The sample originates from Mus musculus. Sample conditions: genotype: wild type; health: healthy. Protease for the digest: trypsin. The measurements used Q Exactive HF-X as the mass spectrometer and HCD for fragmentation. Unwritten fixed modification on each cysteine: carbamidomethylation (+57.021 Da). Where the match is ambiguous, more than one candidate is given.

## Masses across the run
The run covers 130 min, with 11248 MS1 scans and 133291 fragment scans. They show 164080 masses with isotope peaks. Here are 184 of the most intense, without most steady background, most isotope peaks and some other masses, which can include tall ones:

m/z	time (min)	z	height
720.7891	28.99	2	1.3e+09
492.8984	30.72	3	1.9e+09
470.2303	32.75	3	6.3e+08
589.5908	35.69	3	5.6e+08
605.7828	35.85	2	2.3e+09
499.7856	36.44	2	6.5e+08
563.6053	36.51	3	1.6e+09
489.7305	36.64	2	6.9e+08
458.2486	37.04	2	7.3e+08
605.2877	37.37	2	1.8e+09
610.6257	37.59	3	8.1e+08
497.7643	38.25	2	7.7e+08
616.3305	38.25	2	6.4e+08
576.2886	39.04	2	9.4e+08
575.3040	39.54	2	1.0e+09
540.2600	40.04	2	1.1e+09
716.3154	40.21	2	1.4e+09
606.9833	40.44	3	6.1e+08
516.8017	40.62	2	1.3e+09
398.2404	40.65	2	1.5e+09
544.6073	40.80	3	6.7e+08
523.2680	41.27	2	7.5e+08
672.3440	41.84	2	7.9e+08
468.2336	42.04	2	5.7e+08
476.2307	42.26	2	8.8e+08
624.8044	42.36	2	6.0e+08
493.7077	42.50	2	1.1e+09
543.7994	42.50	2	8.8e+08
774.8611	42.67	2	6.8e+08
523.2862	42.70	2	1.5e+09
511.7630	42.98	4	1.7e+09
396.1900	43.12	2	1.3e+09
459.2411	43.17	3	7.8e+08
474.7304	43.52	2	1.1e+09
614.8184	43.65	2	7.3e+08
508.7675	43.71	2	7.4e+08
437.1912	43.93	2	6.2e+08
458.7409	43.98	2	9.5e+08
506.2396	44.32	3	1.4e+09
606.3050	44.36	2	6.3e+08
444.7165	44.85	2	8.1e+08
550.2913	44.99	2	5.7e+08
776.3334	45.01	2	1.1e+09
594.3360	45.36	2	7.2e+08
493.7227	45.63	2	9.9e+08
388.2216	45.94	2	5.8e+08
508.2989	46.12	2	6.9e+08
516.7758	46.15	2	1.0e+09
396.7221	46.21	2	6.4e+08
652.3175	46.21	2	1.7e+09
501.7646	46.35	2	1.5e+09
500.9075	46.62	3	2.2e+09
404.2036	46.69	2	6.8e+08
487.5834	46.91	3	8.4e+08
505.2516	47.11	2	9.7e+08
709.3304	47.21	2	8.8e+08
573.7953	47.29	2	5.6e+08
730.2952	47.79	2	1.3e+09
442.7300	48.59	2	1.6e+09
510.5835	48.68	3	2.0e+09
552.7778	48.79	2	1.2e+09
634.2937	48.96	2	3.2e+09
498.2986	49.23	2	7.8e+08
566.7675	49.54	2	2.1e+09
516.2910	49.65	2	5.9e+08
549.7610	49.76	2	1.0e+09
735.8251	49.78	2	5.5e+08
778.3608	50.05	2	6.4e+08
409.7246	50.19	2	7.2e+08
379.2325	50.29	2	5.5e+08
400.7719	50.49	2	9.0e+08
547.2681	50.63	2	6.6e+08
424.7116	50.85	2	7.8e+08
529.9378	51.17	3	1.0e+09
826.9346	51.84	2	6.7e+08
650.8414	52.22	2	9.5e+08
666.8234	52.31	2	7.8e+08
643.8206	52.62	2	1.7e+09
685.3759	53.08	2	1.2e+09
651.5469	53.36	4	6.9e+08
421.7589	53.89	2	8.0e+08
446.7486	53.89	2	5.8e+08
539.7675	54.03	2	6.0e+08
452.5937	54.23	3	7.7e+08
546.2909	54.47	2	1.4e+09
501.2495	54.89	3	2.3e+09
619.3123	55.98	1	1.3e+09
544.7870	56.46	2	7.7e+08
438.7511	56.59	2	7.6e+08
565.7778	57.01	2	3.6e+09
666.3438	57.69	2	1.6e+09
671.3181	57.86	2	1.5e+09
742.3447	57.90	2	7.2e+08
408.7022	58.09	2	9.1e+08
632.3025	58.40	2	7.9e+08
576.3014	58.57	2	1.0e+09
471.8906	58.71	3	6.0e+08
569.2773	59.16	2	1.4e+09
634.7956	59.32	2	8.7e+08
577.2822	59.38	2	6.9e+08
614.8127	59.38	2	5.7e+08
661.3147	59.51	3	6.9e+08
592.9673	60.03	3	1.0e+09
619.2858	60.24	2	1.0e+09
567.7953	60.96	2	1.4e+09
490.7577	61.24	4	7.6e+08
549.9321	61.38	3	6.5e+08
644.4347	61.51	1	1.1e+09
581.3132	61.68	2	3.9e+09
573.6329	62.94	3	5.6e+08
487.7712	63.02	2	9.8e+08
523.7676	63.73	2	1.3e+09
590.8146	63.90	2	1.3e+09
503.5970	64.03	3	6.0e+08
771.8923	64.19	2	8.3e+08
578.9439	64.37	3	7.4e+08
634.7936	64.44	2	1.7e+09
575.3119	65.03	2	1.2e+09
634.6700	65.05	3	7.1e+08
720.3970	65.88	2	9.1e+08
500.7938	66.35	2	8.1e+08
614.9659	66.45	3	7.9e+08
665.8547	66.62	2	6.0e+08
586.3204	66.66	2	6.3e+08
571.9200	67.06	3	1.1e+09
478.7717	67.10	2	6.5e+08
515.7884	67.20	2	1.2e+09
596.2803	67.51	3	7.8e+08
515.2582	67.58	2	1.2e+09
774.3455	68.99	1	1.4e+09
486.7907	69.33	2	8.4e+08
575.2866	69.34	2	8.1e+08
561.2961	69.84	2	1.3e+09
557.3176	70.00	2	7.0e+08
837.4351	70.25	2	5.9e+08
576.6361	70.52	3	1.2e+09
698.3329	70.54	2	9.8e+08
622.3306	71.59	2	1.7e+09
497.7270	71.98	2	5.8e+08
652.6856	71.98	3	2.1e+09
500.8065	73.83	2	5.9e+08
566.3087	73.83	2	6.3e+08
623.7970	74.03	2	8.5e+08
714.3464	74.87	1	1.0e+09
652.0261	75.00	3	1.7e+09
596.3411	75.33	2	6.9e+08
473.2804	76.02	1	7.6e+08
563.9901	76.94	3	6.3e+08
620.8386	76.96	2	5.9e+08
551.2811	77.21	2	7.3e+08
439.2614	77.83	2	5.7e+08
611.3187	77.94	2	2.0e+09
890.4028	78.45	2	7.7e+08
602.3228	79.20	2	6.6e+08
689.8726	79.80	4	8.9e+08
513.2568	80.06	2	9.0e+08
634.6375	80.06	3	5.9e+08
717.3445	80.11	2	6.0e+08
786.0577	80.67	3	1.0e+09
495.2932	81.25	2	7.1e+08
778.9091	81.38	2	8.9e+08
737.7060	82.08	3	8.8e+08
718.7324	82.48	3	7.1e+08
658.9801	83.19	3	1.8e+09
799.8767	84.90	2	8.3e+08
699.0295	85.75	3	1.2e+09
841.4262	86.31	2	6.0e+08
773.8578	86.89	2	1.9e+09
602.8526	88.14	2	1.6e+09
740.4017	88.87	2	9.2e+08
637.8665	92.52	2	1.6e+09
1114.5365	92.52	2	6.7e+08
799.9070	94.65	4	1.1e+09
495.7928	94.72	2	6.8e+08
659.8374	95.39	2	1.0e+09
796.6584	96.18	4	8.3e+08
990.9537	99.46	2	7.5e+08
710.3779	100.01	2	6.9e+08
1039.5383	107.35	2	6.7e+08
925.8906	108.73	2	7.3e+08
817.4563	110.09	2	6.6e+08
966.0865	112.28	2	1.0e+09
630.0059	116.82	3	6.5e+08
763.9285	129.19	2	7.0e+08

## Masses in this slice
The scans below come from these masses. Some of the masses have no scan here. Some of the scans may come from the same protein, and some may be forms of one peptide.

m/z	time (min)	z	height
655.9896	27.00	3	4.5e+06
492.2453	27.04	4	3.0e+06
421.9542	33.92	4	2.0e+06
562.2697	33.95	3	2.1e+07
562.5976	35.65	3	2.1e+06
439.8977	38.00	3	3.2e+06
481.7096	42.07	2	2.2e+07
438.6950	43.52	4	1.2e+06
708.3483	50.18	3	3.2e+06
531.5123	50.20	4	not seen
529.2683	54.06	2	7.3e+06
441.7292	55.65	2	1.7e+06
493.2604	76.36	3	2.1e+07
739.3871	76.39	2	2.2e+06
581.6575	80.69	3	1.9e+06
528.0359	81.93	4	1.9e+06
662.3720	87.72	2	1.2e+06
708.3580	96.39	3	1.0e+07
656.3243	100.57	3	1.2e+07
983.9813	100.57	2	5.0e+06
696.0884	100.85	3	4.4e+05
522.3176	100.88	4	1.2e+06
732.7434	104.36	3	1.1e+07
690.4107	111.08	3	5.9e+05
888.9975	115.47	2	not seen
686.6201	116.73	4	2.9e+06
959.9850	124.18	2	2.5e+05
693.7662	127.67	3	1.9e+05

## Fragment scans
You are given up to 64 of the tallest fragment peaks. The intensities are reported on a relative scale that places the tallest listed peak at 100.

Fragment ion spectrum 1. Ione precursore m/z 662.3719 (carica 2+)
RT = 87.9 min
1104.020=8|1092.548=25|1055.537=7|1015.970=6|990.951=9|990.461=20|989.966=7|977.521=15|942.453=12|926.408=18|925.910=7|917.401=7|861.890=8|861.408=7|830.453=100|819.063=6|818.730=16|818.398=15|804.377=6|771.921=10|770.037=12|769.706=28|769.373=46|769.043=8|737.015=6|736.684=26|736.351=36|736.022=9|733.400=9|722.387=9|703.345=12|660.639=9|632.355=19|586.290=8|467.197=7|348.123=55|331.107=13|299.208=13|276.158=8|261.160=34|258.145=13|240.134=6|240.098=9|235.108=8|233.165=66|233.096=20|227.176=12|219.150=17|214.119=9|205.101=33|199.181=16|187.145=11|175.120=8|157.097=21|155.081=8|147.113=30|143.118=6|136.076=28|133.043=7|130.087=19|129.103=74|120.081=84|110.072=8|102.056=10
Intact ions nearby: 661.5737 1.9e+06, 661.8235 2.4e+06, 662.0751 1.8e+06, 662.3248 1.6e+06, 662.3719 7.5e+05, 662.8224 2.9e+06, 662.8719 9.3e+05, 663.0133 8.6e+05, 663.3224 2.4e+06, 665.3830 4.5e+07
Putative peptide: no peptide assigned
Part of the spectrum fits: TMDFPTPAAAFR [z=2] - y1 175.12, b2 233.10, b3 348.12, y6 632.36, y7 733.40, y8 830.45, y9 977.52, y10 1092.55

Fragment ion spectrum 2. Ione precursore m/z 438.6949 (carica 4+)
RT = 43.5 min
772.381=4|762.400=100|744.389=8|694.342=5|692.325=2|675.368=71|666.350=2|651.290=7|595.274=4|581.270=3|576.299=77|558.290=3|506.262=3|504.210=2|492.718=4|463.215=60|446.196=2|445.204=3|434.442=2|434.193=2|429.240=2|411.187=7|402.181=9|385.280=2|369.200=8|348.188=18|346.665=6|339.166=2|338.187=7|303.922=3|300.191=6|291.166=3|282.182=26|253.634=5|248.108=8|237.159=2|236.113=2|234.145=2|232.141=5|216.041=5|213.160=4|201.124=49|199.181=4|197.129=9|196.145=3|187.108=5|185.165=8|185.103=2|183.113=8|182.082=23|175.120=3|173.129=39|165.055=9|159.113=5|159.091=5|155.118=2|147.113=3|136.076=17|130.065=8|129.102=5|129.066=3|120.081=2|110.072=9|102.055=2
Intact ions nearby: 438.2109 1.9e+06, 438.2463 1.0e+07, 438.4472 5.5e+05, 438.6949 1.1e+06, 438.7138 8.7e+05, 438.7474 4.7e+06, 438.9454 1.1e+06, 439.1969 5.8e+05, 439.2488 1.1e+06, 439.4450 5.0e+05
Putative peptide: (pyro)-QIDQNWYEGEHHGR [90%]
Peak annotations:
| m/z | ion |
|---|---|
| 102.06 | imm E |
| 110.07 | imm H |
| 136.08 | imm Y |
| 159.09 | imm W |
| 175.12 | y1 |
| 185.10 | y3²⁺ |
| 197.13 | a2 |
| 232.14 | y2 |
| 253.63 | y4²⁺ |
| 346.67 | y6²⁺ |
| 369.20 | y3 |
| 402.18 | y7-H2O²⁺ |
| 411.19 | y7²⁺ |
| 434.19 | precursor-H2O⁴⁺ |
| 434.44 | precursor-NH3⁴⁺ |
| 492.72 | y8²⁺ |
| 506.26 | y4 |
| 692.33 | y6 |

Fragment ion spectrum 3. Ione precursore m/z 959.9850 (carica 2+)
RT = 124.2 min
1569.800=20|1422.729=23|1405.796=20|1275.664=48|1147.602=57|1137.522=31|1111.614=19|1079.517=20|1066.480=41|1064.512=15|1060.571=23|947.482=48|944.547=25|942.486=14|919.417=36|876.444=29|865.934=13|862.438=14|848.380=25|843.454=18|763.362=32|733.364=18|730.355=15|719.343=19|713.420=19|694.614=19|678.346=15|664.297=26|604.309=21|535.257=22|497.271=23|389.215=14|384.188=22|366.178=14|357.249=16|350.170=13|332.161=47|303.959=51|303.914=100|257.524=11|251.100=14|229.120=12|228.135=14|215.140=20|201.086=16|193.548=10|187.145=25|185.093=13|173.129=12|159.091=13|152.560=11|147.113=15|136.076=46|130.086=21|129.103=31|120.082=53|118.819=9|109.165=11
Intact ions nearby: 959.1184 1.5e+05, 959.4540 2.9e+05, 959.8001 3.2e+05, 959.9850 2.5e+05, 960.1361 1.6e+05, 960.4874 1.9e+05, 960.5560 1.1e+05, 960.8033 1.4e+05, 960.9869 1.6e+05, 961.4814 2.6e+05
Putative peptide: YSVFFQSLAIVEQEMK [99%]
Peak annotations:
| m/z | ion |
|---|---|
| 120.08 | imm F |
| 129.10 | y1-H2O |
| 130.09 | y1-NH3 |
| 136.08 | imm Y |
| 147.11 | y1 |
| 251.10 | b2 |
| 332.16 | b3-H2O |
| 350.17 | b3 |
| 535.26 | y4 |
| 664.30 | y5 |
| 763.36 | y6 |
| 876.44 | y7 |
| 947.48 | y8 |
| 1060.57 | y9 |
| 1147.60 | y10 |
| 1275.66 | y11 |
| 1422.73 | y12 |
| 1569.80 | y13 |

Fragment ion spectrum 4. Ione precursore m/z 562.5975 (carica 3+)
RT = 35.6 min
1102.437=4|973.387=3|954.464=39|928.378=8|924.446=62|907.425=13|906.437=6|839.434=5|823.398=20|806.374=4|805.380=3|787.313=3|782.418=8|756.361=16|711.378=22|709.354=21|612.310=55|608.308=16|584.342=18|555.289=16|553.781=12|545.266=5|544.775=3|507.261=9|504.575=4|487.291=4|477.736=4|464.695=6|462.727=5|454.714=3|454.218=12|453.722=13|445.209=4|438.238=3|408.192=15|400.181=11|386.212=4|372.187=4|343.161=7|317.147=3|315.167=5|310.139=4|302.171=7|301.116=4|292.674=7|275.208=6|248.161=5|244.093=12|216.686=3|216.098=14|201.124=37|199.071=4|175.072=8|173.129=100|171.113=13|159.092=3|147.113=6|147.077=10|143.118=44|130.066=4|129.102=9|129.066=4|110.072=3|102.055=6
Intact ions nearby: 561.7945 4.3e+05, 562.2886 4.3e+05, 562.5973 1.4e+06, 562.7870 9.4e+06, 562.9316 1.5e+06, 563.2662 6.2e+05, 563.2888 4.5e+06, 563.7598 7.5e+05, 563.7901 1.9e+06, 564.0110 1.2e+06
Putative peptide: SSPERN(deam)DWEPPDKK [75%]
Peak annotations:
| m/z | ion |
|---|---|
| 102.06 | imm E |
| 129.10 | y1-H2O |
| 147.08 | a2 |
| 147.11 | y1 |
| 159.09 | imm W |
| 175.07 | b2 |
| 275.21 | y2 |
| 292.67 | y5²⁺ |
| 487.29 | y4 |
| 504.58 | y12³⁺ |
| 584.34 | y5 |
| 756.36 | y12²⁺ |
| 787.31 | b7 |
| 973.39 | b8 |
| 1102.44 | b9 |

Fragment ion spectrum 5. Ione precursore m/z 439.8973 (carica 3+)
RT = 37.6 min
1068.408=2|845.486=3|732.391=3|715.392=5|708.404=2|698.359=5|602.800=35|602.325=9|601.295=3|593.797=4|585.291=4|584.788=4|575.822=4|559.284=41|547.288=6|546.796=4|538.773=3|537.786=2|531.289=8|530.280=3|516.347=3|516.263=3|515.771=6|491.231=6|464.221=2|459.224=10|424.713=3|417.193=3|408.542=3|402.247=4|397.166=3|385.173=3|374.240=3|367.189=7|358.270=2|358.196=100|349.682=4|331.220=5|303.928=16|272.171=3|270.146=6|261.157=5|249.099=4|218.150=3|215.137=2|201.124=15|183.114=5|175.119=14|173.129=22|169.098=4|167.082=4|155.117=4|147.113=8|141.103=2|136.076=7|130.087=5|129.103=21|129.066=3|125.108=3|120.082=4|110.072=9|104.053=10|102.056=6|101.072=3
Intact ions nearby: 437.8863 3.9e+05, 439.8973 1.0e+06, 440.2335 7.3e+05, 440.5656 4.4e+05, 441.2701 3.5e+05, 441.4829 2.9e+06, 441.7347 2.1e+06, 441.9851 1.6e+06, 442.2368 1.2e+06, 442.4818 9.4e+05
Putative peptide: LSSLSDPASERR [99%]
Peak annotations:
| m/z | ion |
|---|---|
| 102.06 | imm E |
| 141.10 | PA-CO internal |
| 169.10 | PA internal |
| 173.13 | a2 |
| 175.12 | y1 |
| 183.11 | b2-H2O |
| 201.12 | b2 |
| 270.15 | b3-H2O |
| 331.22 | y2 |
| 349.68 | y6-NH3²⁺ |
| 358.20 | y6²⁺ |
| 385.17 | PASE internal |
| 459.22 | y8²⁺ |
| 515.77 | y9²⁺ |
| 559.28 | y10²⁺ |
| 585.29 | b6-H2O |
| 593.80 | y11-H2O²⁺ |
| 602.80 | y11²⁺ |
| 698.36 | y6-NH3 |
| 715.39 | y6 |

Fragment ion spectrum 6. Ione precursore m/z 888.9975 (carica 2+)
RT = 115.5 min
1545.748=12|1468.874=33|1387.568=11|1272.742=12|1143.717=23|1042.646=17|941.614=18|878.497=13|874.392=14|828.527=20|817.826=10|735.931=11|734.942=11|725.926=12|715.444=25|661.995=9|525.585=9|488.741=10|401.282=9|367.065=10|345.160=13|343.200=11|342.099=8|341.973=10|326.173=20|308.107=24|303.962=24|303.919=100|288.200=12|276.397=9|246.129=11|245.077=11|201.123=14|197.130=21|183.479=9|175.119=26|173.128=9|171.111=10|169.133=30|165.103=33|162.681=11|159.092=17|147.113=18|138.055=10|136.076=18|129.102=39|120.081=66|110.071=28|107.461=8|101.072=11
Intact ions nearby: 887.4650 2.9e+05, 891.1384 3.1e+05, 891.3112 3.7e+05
Putative peptide: FCPVETTLLTNVLLR selected as M+1 [99%]
Peak annotations:
| m/z | ion |
|---|---|
| 120.08 | imm F |
| 175.12 | y1 |
| 288.20 | y2 |
| 308.11 | b2 |
| 326.17 | PVE internal |
| 401.28 | y3 |
| 715.44 | y6 |
| 725.93 | y13-H2O²⁺ |
| 734.94 | y13²⁺ |
| 828.53 | y7 |
| 941.61 | y8 |
| 1042.65 | y9 |
| 1143.72 | y10 |
| 1272.74 | y11 |
| 1468.87 | y13 |

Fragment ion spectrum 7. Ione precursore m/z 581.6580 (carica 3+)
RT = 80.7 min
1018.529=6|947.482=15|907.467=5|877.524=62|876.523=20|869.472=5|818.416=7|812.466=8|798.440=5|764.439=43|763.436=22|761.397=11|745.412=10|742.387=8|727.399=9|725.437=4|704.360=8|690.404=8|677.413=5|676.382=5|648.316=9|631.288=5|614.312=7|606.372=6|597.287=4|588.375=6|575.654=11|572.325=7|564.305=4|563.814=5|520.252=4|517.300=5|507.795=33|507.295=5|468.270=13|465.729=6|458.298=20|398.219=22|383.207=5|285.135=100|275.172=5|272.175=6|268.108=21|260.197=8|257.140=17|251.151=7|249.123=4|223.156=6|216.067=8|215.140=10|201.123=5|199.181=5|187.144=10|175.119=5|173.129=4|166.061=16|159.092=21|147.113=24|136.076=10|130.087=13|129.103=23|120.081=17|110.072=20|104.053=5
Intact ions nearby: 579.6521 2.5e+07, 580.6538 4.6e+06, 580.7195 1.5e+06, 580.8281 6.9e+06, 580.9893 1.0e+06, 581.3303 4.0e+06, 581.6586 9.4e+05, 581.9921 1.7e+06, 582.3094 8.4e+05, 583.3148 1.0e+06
Putative peptide: DRFQLGTLSHTLNIK [90%]
Peak annotations:
| m/z | ion |
|---|---|
| 110.07 | imm H |
| 120.08 | imm F |
| 129.10 | y1-H2O |
| 130.09 | y1-NH3 |
| 147.11 | y1 |
| 260.20 | y2 |
| 398.22 | y7-NH3²⁺ |
| 575.65 | precursor-H2O³⁺ |
| 588.38 | y5 |
| 725.44 | y6 |
| 742.39 | b13²⁺ |
| 812.47 | y7 |
| 818.42 | b7 |
| 1018.53 | b9 |

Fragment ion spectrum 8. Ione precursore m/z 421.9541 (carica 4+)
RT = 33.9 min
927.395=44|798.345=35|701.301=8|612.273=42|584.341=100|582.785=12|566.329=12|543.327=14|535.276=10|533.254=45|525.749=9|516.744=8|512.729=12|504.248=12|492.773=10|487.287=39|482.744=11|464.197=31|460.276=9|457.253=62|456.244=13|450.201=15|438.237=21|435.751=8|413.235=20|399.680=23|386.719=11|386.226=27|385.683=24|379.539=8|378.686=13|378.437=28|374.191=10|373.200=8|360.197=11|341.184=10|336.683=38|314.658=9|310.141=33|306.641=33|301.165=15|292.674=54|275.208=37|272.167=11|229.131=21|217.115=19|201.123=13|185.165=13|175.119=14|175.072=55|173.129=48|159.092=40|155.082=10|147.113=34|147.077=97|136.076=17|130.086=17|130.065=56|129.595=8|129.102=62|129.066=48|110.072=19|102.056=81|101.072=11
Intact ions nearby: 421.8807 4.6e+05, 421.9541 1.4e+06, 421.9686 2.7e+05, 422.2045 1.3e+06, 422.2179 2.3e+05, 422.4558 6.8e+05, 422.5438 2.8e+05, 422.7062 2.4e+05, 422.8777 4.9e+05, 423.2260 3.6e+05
Putative peptide: SSPERNDWEPPDKK [90%]
Peak annotations:
| m/z | ion |
|---|---|
| 102.06 | imm E |
| 129.10 | y1-H2O |
| 129.60 | y2-NH3²⁺ |
| 130.09 | y1-NH3 |
| 147.08 | a2 |
| 147.11 | y1 |
| 159.09 | imm W |
| 175.07 | b2 |
| 275.21 | y2 |
| 292.67 | y5²⁺ |
| 310.14 | PPD internal |
| 341.18 | PDK internal |
| 378.44 | y12⁴⁺ |
| 378.69 | y12⁴⁺ iso1 |
| 438.24 | PPDK internal |
| 487.29 | y4 |
| 504.25 | y12³⁺ |
| 533.25 | y13³⁺ |
| 566.33 | y5-H2O |
| 584.34 | y5 |
| 612.27 | PERND internal |

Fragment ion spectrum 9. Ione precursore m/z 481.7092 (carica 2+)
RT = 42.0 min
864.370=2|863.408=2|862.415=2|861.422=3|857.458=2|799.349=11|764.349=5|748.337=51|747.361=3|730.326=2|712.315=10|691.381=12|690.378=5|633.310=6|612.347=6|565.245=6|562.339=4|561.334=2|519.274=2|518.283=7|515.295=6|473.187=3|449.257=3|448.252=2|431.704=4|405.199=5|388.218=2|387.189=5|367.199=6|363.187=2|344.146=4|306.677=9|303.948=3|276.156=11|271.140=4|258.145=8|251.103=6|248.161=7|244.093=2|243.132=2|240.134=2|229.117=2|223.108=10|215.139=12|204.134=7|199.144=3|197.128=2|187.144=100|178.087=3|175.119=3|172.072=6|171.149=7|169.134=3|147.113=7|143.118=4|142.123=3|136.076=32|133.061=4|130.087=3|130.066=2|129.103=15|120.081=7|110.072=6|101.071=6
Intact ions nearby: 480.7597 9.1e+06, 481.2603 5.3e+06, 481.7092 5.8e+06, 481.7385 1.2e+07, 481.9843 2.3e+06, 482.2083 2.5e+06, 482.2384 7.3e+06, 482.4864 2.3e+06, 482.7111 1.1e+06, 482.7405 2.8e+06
Putative peptide: YSFSDDTK [99%]
Peak annotations:
| m/z | ion |
|---|---|
| 120.08 | imm F |
| 129.10 | y1-H2O |
| 130.09 | y1-NH3 |
| 136.08 | imm Y |
| 147.11 | y1 |
| 223.11 | a2 |
| 248.16 | y2 |
| 251.10 | b2 |
| 363.19 | y3 |
| 565.25 | y5 |
| 712.32 | y6 |
| 799.35 | y7 |
Apparently also in the isolation window: TIDDLEEK [z=2] - b2 215.14, y2 276.16, y3 405.20, y4 518.28, y5 633.31, y6 748.34, y7 861.42

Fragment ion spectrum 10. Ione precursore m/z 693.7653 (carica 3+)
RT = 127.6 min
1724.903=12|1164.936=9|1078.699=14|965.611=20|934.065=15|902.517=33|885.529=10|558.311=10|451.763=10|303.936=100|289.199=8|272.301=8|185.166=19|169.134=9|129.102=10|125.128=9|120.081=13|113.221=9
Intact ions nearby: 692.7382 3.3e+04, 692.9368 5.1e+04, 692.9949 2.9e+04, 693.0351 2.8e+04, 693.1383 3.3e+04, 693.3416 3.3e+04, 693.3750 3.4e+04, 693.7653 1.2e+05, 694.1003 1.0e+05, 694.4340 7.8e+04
Putative peptide: VLSSIRVPIIVPVMMLAIK [60%]
Peak annotations:
| m/z | ion |
|---|---|
| 129.10 | y1-H2O |
| 185.17 | a2 |
| 451.76 | y8²⁺ |
| 902.52 | y8 |
| 934.07 | y17²⁺ |
| 965.61 | b9 |
| 1078.70 | b10 |

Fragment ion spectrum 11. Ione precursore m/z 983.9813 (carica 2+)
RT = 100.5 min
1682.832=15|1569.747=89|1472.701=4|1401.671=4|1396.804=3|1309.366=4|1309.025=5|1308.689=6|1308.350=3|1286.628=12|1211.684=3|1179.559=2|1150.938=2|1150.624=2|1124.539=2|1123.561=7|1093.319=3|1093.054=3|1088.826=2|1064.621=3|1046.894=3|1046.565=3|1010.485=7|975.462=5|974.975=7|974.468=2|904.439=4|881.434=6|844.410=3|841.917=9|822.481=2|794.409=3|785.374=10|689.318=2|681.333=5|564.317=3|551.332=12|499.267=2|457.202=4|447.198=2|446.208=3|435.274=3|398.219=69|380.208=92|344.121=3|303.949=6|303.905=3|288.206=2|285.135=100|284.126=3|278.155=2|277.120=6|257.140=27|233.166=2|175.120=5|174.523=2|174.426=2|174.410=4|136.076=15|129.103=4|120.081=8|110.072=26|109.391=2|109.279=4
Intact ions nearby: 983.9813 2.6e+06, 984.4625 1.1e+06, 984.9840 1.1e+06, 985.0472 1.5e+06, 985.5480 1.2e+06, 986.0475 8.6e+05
Putative peptide: HFIPADYLESTEEFIR [99%]
Peak annotations:
| m/z | ion |
|---|---|
| 110.07 | imm H |
| 120.08 | imm F |
| 136.08 | imm Y |
| 175.12 | y1 |
| 257.14 | a2 |
| 277.12 | EF internal |
| 284.13 | PAD internal |
| 285.14 | b2 |
| 288.21 | y2 |
| 380.21 | b3-H2O |
| 398.22 | b3 |
| 435.27 | y3 |
| 564.32 | y4 |
| 681.33 | b6 |
| 689.32 | PADYLE internal |
| 785.37 | y13²⁺ |
| 794.41 | y6 |
| 841.92 | y14²⁺ |
| 844.41 | b7 |
| 881.43 | y7 |
| 974.98 | precursor-H2O²⁺ |
| 975.46 | precursor-NH3²⁺ |
| 1010.49 | y8 |
| 1123.56 | y9 |
| 1286.63 | y10 |
| 1401.67 | y11 |
| 1472.70 | y12 |
| 1569.75 | y13 |
| 1682.83 | y14 |

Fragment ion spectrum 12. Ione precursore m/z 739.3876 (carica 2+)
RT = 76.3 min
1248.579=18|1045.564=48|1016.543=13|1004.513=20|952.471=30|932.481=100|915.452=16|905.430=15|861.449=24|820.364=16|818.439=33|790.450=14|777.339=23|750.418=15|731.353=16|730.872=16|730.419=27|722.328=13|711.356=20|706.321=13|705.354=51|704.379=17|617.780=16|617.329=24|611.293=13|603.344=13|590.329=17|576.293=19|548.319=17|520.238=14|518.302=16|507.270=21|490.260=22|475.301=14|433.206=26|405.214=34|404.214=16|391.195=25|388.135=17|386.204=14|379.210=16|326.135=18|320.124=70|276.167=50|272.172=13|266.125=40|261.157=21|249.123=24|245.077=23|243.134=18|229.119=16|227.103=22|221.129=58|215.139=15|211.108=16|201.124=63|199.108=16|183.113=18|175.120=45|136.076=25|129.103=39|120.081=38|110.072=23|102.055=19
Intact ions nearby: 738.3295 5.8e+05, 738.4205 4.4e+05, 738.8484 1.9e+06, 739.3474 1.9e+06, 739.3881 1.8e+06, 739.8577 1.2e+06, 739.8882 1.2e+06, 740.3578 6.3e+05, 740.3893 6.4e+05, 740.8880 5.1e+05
Putative peptide: FGDLLNIDDTAKR [99%]
Peak annotations:
| m/z | ion |
|---|---|
| 120.08 | imm F |
| 175.12 | y1 |
| 320.12 | b3 |
| 405.21 | a4 |
| 433.21 | b4 |
| 475.30 | y4 |
| 590.33 | y5 |
| 705.35 | y6 |
| 730.87 | precursor-NH3²⁺ |
| 818.44 | y7 |
| 915.45 | y8-NH3 |
| 932.48 | y8 |
| 1045.56 | y9 |

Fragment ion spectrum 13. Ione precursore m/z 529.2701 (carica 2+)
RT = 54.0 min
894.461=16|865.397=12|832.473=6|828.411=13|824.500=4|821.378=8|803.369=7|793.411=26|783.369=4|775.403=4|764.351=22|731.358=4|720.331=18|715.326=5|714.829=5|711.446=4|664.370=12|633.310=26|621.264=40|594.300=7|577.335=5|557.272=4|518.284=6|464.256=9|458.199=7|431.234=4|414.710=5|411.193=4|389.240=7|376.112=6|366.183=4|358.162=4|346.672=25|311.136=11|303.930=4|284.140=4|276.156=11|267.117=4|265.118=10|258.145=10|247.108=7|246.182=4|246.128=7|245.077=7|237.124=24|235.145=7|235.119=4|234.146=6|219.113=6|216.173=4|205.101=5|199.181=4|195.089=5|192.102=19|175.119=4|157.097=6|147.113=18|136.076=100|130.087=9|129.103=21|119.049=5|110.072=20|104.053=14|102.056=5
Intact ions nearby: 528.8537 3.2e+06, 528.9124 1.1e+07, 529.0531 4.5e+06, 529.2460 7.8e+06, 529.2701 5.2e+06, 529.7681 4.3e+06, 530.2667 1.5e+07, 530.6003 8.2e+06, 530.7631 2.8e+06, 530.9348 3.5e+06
Putative peptide: YTESISMVK [90%]
Peak annotations:
| m/z | ion |
|---|---|
| 102.06 | imm E |
| 104.05 | imm M |
| 129.10 | y1-H2O |
| 130.09 | y1-NH3 |
| 136.08 | imm Y |
| 147.11 | y1 |
| 237.12 | a2 |
| 246.18 | y2 |
| 247.11 | b2-H2O |
| 265.12 | b2 |
| 431.23 | ISMV internal |
| 464.26 | y4 |
| 577.34 | y5 |
| 664.37 | y6 |
| 775.40 | y7-H2O |
| 793.41 | y7 |
| 894.46 | y8 |
Apparently also in the isolation window: YGREDVTMDEIEK [z=3] - y2 276.16, y3 389.24, y4 518.28, b5 621.26, y5 633.31, b6 720.33, y6 764.35, b7 821.38, y7 865.40

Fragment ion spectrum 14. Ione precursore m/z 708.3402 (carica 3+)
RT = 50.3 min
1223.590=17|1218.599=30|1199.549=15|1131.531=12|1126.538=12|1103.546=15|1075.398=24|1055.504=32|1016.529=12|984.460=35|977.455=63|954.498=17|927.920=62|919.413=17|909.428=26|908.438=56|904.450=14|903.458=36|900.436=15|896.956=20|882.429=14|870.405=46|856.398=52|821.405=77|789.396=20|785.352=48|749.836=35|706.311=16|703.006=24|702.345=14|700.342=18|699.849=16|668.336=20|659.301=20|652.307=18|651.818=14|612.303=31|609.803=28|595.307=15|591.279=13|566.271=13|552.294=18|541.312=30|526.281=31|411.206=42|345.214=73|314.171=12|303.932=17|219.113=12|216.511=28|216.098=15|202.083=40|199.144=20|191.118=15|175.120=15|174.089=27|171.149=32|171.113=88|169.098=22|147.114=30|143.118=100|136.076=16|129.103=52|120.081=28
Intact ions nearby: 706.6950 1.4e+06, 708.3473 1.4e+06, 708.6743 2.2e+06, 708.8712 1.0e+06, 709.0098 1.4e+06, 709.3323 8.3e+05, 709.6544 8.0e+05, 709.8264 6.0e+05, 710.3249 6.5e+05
Putative peptide: AVVNGLASGNHGPDKDMDPTK [90%]
Peak annotations:
| m/z | ion |
|---|---|
| 129.10 | y1-H2O |
| 143.12 | a2 |
| 147.11 | y1 |
| 171.11 | b2 |
| 216.10 | ASG internal |
| 345.21 | y3 |
| 591.28 | y5 |
| 702.35 | precursor-H2O³⁺ |
| 706.31 | y6 |
| 749.84 | y14²⁺ |
| 785.35 | y15²⁺ |
| 870.41 | y17²⁺ |
Apparently also in the isolation window: NSESKPKEPAFSPEEGYVK [z=3] - b2 202.08, y5 595.31, y7 821.41, y8 908.44, y9 1055.50, y10 1126.54, y11 1223.59

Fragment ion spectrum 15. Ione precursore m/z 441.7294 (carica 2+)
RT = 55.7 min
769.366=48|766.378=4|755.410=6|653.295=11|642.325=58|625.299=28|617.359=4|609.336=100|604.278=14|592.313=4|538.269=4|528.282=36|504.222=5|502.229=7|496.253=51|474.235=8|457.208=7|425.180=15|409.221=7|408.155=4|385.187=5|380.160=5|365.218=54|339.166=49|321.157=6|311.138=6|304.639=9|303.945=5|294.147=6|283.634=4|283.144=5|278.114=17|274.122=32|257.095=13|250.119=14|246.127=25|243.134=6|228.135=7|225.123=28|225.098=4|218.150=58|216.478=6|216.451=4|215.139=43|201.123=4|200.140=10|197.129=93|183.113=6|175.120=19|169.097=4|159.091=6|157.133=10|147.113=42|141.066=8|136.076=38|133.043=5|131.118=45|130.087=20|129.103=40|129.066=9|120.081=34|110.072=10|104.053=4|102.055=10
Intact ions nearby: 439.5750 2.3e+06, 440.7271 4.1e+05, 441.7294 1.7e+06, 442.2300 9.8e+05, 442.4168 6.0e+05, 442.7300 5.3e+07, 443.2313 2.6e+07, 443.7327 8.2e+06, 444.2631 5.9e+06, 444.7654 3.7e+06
Putative peptide: LCLSAYR [99%]
Peak annotations:
| m/z | ion |
|---|---|
| 133.04 | imm C(cam) |
| 136.08 | imm Y |
| 175.12 | y1 |
| 246.13 | a2 |
| 274.12 | b2 |
| 321.16 | y2-NH3 |
| 385.19 | y6²⁺ |
| 409.22 | y3 |
| 474.24 | b4 |
| 496.25 | y4 |
| 592.31 | y5-NH3 |
| 609.34 | y5 |
| 769.37 | y6 |

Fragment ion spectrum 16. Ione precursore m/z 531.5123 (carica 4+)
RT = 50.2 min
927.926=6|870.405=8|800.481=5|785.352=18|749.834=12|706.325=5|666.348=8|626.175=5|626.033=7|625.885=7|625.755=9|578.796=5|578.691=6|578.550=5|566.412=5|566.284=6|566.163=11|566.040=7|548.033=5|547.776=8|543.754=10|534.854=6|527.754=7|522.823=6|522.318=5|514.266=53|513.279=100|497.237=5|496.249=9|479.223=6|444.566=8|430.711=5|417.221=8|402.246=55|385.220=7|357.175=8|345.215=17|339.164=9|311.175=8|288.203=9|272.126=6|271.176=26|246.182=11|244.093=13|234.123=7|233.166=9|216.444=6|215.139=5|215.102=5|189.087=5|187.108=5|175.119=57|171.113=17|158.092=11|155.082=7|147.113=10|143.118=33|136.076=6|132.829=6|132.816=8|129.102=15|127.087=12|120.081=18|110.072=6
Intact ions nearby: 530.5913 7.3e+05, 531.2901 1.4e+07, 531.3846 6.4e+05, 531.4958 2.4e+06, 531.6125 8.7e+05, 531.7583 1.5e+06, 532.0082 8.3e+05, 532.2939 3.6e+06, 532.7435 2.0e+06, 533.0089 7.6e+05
The same neutral mass as scan 14, at another charge and at about the same time. The peaks in common include that scan's b2, y1, y3, y14²⁺, y15²⁺ and y17²⁺.
Putative peptide: AVVNGLASGNHGPDKDMDPTK [90%]
Peak annotations:
| m/z | ion |
|---|---|
| 110.07 | imm H |
| 129.10 | y1-H2O |
| 143.12 | a2 |
| 147.11 | y1 |
| 171.11 | b2 |
| 345.22 | y3 |
| 578.80 | b13-H2O²⁺ |
| 749.83 | y14²⁺ |
| 785.35 | y15²⁺ |
| 870.41 | y17²⁺ |

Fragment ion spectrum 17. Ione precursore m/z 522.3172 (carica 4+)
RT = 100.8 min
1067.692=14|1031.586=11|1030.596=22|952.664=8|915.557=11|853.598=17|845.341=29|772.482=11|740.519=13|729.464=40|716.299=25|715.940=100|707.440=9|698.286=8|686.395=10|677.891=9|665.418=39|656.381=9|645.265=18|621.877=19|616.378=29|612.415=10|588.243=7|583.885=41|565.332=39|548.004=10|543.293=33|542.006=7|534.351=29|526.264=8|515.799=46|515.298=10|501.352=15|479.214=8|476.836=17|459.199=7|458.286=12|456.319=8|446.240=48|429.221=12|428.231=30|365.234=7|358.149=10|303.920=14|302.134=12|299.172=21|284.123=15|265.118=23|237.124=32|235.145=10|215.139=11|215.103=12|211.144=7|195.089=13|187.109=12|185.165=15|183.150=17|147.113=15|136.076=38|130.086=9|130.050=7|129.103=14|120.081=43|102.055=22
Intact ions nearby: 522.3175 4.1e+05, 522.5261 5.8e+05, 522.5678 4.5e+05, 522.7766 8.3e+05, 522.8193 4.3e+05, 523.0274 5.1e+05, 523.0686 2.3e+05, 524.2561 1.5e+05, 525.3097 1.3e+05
Putative peptide: QGIFPITYVDVLKRPLVK [99%]
Peak annotations:
| m/z | ion |
|---|---|
| 120.08 | imm F |
| 129.10 | y1-H2O |
| 130.09 | y1-NH3 |
| 136.08 | imm Y |
| 147.11 | y1 |
| 183.15 | PI-CO internal |
| 187.11 | VD-CO internal |
| 211.14 | PI internal |
| 215.10 | VD internal |
| 215.14 | IT internal |
| 237.12 | TY-CO internal |
| 265.12 | TY internal |
| 299.17 | b3 |
| 428.23 | b4-H2O |
| 446.24 | b4 |
| 456.32 | y4 |
| 476.84 | y8²⁺ |
| 479.21 | TYVD internal |
| 515.30 | a5 |
| 526.26 | b5-NH3 |
| 534.35 | y9²⁺ |
| 543.29 | b5 |
| 583.89 | y10²⁺ |
| 612.42 | y5 |
| 656.38 | b6 |
| 665.42 | y11²⁺ |
| 715.94 | y12²⁺ |
| 740.52 | y6 |
| 772.48 | y13²⁺ |
| 853.60 | y7 |
| 952.66 | y8 |
| 1067.69 | y9 |
Apparently also in the isolation window: GHYTEGAELVDSVLDVVRK [z=4] - b2 195.09, b3 358.15, b4 459.20, y4 501.35, b5 588.24, y5 616.38, b6 645.27, b7 716.30, y6 729.46, b8 845.34, y8 915.56, y9 1030.60

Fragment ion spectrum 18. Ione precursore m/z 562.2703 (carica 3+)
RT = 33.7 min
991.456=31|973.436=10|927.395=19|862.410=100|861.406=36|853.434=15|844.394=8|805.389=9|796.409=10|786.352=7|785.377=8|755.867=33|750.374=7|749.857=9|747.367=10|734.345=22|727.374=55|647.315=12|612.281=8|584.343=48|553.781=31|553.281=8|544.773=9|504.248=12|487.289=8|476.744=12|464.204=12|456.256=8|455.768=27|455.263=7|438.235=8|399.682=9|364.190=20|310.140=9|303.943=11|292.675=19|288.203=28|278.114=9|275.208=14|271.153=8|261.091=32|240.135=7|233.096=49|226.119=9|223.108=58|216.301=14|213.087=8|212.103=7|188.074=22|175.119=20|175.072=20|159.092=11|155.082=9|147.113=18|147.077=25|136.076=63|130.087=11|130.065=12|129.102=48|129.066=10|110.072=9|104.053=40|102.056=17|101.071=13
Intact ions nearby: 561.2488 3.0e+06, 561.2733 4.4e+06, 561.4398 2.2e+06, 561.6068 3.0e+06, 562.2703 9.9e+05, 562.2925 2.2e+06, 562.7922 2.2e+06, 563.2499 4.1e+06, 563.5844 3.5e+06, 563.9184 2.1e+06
Same neutral mass as scan 8, at another charge and at about the same time. The peaks in common include scan 8's b2, y1, y2, y4, y5, y5²⁺ and y12³⁺.
Putative peptide: SSPERNDWEPPDKK [90%]
Peak annotations:
| m/z | ion |
|---|---|
| 102.06 | imm E |
| 129.10 | y1-H2O |
| 130.09 | y1-NH3 |
| 147.08 | a2 |
| 147.11 | y1 |
| 159.09 | imm W |
| 175.07 | b2 |
| 275.21 | y2 |
| 292.68 | y5²⁺ |
| 487.29 | y4 |
| 504.25 | y12³⁺ |
| 584.34 | y5 |
| 755.87 | y12²⁺ |

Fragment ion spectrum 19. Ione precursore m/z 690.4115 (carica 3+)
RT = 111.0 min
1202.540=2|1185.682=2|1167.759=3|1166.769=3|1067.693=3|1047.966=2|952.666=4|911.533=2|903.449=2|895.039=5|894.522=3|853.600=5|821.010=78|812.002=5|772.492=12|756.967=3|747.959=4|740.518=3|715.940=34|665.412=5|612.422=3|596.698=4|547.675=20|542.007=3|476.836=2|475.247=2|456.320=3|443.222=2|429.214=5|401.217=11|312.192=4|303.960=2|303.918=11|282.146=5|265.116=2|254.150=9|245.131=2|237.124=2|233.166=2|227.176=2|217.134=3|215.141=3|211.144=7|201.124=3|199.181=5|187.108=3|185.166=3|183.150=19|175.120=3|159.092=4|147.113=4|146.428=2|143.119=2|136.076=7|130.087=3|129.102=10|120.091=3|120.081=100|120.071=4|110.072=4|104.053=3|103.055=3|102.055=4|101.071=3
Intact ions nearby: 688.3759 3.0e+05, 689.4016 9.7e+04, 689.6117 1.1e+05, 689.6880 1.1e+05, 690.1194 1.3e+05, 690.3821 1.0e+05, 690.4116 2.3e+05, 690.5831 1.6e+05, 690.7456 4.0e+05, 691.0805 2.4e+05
Against scan 17, this peptide measures about 17.03 Da lighter. The peaks in common include scan 17's y6, y7, y8, y8²⁺, y9, y11²⁺, y12²⁺ and y13²⁺. Shifted by that mass: scan 17's b3 to 282.15, b4 to 429.21.
Putative peptide: (pyro)-QGIFPITYVDVLKRPLVK [99%]
Peak annotations:
| m/z | ion |
|---|---|
| 101.07 | imm Q |
| 120.08 | imm F |
| 129.10 | y1-H2O |
| 130.09 | y1-NH3 |
| 136.08 | imm Y |
| 147.11 | y1 |
| 183.15 | PI-CO internal |
| 211.14 | PI internal |
| 215.14 | IT internal |
| 217.13 | FP-CO internal |
| 245.13 | FP internal |
| 254.15 | a3 |
| 265.12 | b3-NH3 |
| 282.15 | b3 |
| 312.19 | PIT internal |
| 401.22 | a4 |
| 429.21 | b4 |
| 456.32 | y4 |
| 476.84 | y8²⁺ |
| 596.70 | y15³⁺ |
| 612.42 | y5 |
| 665.41 | y11²⁺ |
| 715.94 | y12²⁺ |
| 740.52 | y6 |
| 772.49 | y13²⁺ |
| 812.00 | y14-H2O²⁺ |
| 821.01 | y14²⁺ |
| 853.60 | y7 |
| 903.45 | b8 |
| 952.67 | y8 |
| 1067.69 | y9 |
| 1166.77 | y10 |

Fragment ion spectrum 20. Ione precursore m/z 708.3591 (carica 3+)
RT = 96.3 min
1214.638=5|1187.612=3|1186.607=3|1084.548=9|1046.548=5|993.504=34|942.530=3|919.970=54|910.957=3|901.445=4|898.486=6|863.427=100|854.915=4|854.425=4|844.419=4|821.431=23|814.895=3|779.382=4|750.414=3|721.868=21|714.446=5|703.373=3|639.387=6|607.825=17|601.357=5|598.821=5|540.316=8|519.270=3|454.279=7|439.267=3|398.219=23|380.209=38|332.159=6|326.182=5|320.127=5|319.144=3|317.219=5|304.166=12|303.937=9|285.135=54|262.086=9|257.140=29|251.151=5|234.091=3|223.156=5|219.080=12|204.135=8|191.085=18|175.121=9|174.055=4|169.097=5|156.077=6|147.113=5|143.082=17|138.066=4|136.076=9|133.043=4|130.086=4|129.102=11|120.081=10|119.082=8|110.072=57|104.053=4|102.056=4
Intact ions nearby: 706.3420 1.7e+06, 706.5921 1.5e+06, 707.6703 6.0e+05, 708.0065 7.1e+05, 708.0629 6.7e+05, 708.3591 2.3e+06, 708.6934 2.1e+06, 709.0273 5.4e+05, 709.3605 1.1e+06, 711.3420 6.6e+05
Compared with scan 11, this peptide measures about 156.11 Da heavier. The peaks in common include that scan's b2, b3 and y1. Shifted by that mass, divided by the ion's charge: scan 11's y13²⁺ to 863.43 (y14²⁺ here), y14²⁺ to 919.97 (y15²⁺ here).
Putative peptide: HFIPADYLESTEEFIRR [99%]
Peak annotations:
| m/z | ion |
|---|---|
| 102.06 | imm E |
| 110.07 | imm H |
| 120.08 | imm F |
| 136.08 | imm Y |
| 169.10 | PA internal |
| 175.12 | y1 |
| 257.14 | a2 |
| 285.14 | b2 |
| 380.21 | b3-H2O |
| 398.22 | b3 |
| 519.27 | y8²⁺ |
| 721.87 | y11²⁺ |
| 779.38 | y12²⁺ |
| 814.90 | y13²⁺ |
| 854.43 | y14-H2O²⁺ |
| 854.92 | y14-NH3²⁺ |
| 863.43 | y14²⁺ |
| 910.96 | y15-H2O²⁺ |
| 919.97 | y15²⁺ |
| 993.50 | y16²⁺ |

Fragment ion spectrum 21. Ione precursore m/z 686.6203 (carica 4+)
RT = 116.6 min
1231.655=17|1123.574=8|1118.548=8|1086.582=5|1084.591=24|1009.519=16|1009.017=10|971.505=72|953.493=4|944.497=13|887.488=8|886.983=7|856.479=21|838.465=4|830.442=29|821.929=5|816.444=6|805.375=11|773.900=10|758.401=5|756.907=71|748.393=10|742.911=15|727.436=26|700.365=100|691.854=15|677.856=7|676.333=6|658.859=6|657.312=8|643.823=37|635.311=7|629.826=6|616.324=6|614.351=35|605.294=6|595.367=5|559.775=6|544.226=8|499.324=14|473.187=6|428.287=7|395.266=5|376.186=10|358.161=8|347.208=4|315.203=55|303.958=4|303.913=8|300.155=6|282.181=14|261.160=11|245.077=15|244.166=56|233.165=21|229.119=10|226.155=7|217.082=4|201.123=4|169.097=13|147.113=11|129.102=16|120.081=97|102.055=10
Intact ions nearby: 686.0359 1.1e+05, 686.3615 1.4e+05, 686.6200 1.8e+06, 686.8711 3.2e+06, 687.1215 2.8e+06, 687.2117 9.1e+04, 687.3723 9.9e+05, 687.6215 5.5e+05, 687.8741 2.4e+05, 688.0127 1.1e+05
Putative peptide: KAFEEAEKNAPAIIFIDELDAIAPK [99%]
Peak annotations:
| m/z | ion |
|---|---|
| 102.06 | imm E |
| 120.08 | imm F |
| 129.10 | y1-H2O |
| 147.11 | y1 |
| 169.10 | AP internal |
| 201.12 | ID-CO internal |
| 217.08 | DE-CO internal |
| 226.16 | y2-H2O |
| 229.12 | ID internal |
| 233.17 | IF-CO internal |
| 244.17 | y2 |
| 245.08 | DE internal |
| 261.16 | IF internal |
| 282.18 | PAI internal |
| 300.16 | LDA internal |
| 315.20 | y3 |
| 347.21 | b3 |
| 358.16 | IDE internal |
| 376.19 | FID internal |
| 395.27 | PAII internal |
| 428.29 | y4 |
| 473.19 | DELD internal |
| 499.32 | y5 |
| 559.78 | b10²⁺ |
| 605.29 | b5 |
| 614.35 | y6 |
| 635.31 | b12-NH3²⁺ |
| 643.82 | b12²⁺ |
| 676.33 | b6 |
| 691.85 | b13-NH3²⁺ |
| 700.37 | b13²⁺ |
| 727.44 | y7 |
| 748.39 | b14-NH3²⁺ |
| 756.91 | b14²⁺ |
| 805.38 | b7 |
| 821.93 | b15-NH3²⁺ |
| 830.44 | b15²⁺ |
| 838.47 | y8-H2O |
| 856.48 | y8 |
| 886.98 | b16²⁺ |
| 887.49 | b16²⁺ iso1 |
| 944.50 | b17²⁺ |
| 953.49 | y9-H2O |
| 971.51 | y9 |
| 1009.02 | b18²⁺ |
| 1009.52 | b18²⁺ iso1 |
| 1084.59 | y10 |
| 1118.55 | b10 |
| 1231.66 | y11 |

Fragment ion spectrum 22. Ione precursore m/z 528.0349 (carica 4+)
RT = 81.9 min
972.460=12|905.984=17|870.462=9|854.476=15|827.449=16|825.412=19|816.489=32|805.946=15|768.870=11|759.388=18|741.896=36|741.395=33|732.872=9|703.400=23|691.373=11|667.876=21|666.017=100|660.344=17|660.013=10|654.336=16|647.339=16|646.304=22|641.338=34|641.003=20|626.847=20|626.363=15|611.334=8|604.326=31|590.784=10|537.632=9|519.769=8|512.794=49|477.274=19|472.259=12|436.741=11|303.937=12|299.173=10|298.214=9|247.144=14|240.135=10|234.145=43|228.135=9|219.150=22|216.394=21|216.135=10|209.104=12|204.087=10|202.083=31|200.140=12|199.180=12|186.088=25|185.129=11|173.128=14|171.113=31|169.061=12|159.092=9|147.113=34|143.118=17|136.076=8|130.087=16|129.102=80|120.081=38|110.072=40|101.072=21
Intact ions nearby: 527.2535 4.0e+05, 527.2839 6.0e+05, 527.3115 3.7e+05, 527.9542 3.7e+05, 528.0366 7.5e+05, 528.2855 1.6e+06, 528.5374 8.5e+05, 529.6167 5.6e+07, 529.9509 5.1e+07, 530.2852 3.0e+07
Putative peptide: LGQAEKTELDAHLENLLSK [99%]
Peak annotations:
| m/z | ion |
|---|---|
| 101.07 | imm Q |
| 110.07 | imm H |
| 129.10 | y1-H2O |
| 130.09 | y1-NH3 |
| 143.12 | a2 |
| 147.11 | y1 |
| 171.11 | b2 |
| 186.09 | GQ internal |
| 200.14 | NL-CO internal |
| 209.10 | AH internal |
| 216.14 | y2-H2O |
| 228.14 | NL internal |
| 234.15 | y2 |
| 299.17 | b3 |
| 477.27 | y8²⁺ |
| 512.79 | y9²⁺ |
| 537.63 | y14³⁺ |
| 604.33 | y16³⁺ |
| 626.85 | y11²⁺ |
| 666.02 | y18³⁺ |
| 691.37 | y12²⁺ |
| 703.40 | y6 |
| 741.90 | y13²⁺ |
| 759.39 | b14-H2O²⁺ |
| 805.95 | y14²⁺ |
| 816.49 | y7 |
| 825.41 | b15²⁺ |
| 870.46 | y15²⁺ |
| 905.98 | y16²⁺ |

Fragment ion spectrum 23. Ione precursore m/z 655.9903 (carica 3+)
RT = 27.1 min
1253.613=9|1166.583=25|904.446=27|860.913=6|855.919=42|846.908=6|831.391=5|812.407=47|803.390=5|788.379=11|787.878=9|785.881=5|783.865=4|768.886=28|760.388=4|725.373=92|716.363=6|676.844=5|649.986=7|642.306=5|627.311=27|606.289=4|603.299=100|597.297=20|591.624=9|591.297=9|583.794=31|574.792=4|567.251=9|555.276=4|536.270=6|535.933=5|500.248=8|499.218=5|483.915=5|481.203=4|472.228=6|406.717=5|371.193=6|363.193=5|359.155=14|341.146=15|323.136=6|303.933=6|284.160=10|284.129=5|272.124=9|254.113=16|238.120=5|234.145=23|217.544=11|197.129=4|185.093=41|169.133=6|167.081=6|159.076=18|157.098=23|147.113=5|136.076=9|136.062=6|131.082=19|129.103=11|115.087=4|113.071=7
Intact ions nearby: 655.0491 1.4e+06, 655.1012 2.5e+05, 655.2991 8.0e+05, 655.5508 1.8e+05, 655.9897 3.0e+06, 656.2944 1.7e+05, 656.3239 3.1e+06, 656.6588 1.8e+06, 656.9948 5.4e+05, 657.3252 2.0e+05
Putative peptide: GTPSSSPVSPQESPKHESK [98%]
Peak annotations:
| m/z | ion |
|---|---|
| 129.10 | y1-H2O |
| 131.08 | a2 |
| 147.11 | y1 |
| 157.10 | PS-CO internal |
| 159.08 | b2 |
| 167.08 | PS-H2O internal |
| 169.13 | PV-CO internal |
| 185.09 | PS internal |
| 197.13 | PV internal |
| 234.15 | y2 |
| 238.12 | b3-H2O |
| 254.11 | PSS-H2O internal |
| 272.12 | PSS internal |
| 284.16 | SPV internal |
| 359.16 | PSSS internal |
| 371.19 | SSPV internal |
| 406.72 | y7²⁺ |
| 499.22 | b6-H2O |
| 500.25 | y4 |
| 555.28 | PSSSPV internal |
| 574.79 | y10-H2O²⁺ |
| 583.79 | y10²⁺ |
| 603.30 | y17³⁺ |
| 627.31 | y11²⁺ |
| 649.99 | precursor-H2O³⁺ |
| 676.84 | y12²⁺ |
| 716.36 | y13-H2O²⁺ |
| 725.37 | y13²⁺ |
| 768.89 | y14²⁺ |
| 812.41 | y15²⁺ |
| 846.91 | y16-H2O²⁺ |
| 855.92 | y16²⁺ |
| 904.45 | y17²⁺ |
| 1166.58 | y10 |
| 1253.61 | y11 |

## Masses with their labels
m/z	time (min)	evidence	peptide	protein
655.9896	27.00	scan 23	GTPSSSPVSPQESPKHESK	Sorbs1
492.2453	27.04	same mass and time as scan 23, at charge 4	GTPSSSPVSPQESPKHESK	Sorbs1
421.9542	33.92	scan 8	SSPERNDWEPPDKK	a variant or close relative of Sorbs1
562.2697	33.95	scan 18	SSPERNDWEPPDKK	a variant or close relative of Sorbs1
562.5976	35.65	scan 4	SSPERN(deam)DWEPPDKK (uncertain)	a variant or close relative of Sorbs1, if the peptide is right
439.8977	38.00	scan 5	LSSLSDPASERR	a variant or close relative of Sorbs1
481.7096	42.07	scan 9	YSFSDDTK	Sorbs1
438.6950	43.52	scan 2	(pyro)-QIDQNWYEGEHHGR	Sorbs1
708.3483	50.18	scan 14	AVVNGLASGNHGPDKDMDPTK	Sorbs1
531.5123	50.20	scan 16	AVVNGLASGNHGPDKDMDPTK	Sorbs1
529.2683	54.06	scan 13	YTESISMVK	Neu1
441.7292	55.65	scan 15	LCLSAYR	Galnt4
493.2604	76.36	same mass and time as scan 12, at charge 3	FGDLLNIDDTAKR	Sorbs1
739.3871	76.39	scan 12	FGDLLNIDDTAKR	Sorbs1
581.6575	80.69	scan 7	DRFQLGTLSHTLNIK	Ap3b1
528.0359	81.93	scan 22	LGQAEKTELDAHLENLLSK	Sh3glb1
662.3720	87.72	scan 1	unknown	-
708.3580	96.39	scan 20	HFIPADYLESTEEFIRR	Sorbs1
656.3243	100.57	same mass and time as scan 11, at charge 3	HFIPADYLESTEEFIR	Sorbs1
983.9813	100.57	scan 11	HFIPADYLESTEEFIR	Sorbs1
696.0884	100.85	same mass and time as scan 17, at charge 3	QGIFPITYVDVLKRPLVK	Sorbs1
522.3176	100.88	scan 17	QGIFPITYVDVLKRPLVK	Sorbs1
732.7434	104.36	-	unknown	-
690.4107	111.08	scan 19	(pyro)-QGIFPITYVDVLKRPLVK	Sorbs1
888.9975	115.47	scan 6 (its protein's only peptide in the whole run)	FCPVETTLLTNVLLR selected as M+1	Lipt1 (rests on one peptide)
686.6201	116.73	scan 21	KAFEEAEKNAPAIIFIDELDAIAPK	Vcp
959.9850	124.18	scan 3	YSVFFQSLAIVEQEMK	Psmd6
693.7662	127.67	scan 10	VLSSIRVPIIVPVMMLAIK (uncertain)	Ap3b1, if the peptide is right

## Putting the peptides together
- Scans 2, 5, 8, 9, 11, 12, 14, 16, 17, 18, 19, 20 and 23: 10 peptides of Sorbin and SH3 domain-containing protein 1 (Sorbs1, Q62417) or of its close relatives. Scan 4 may belong here too.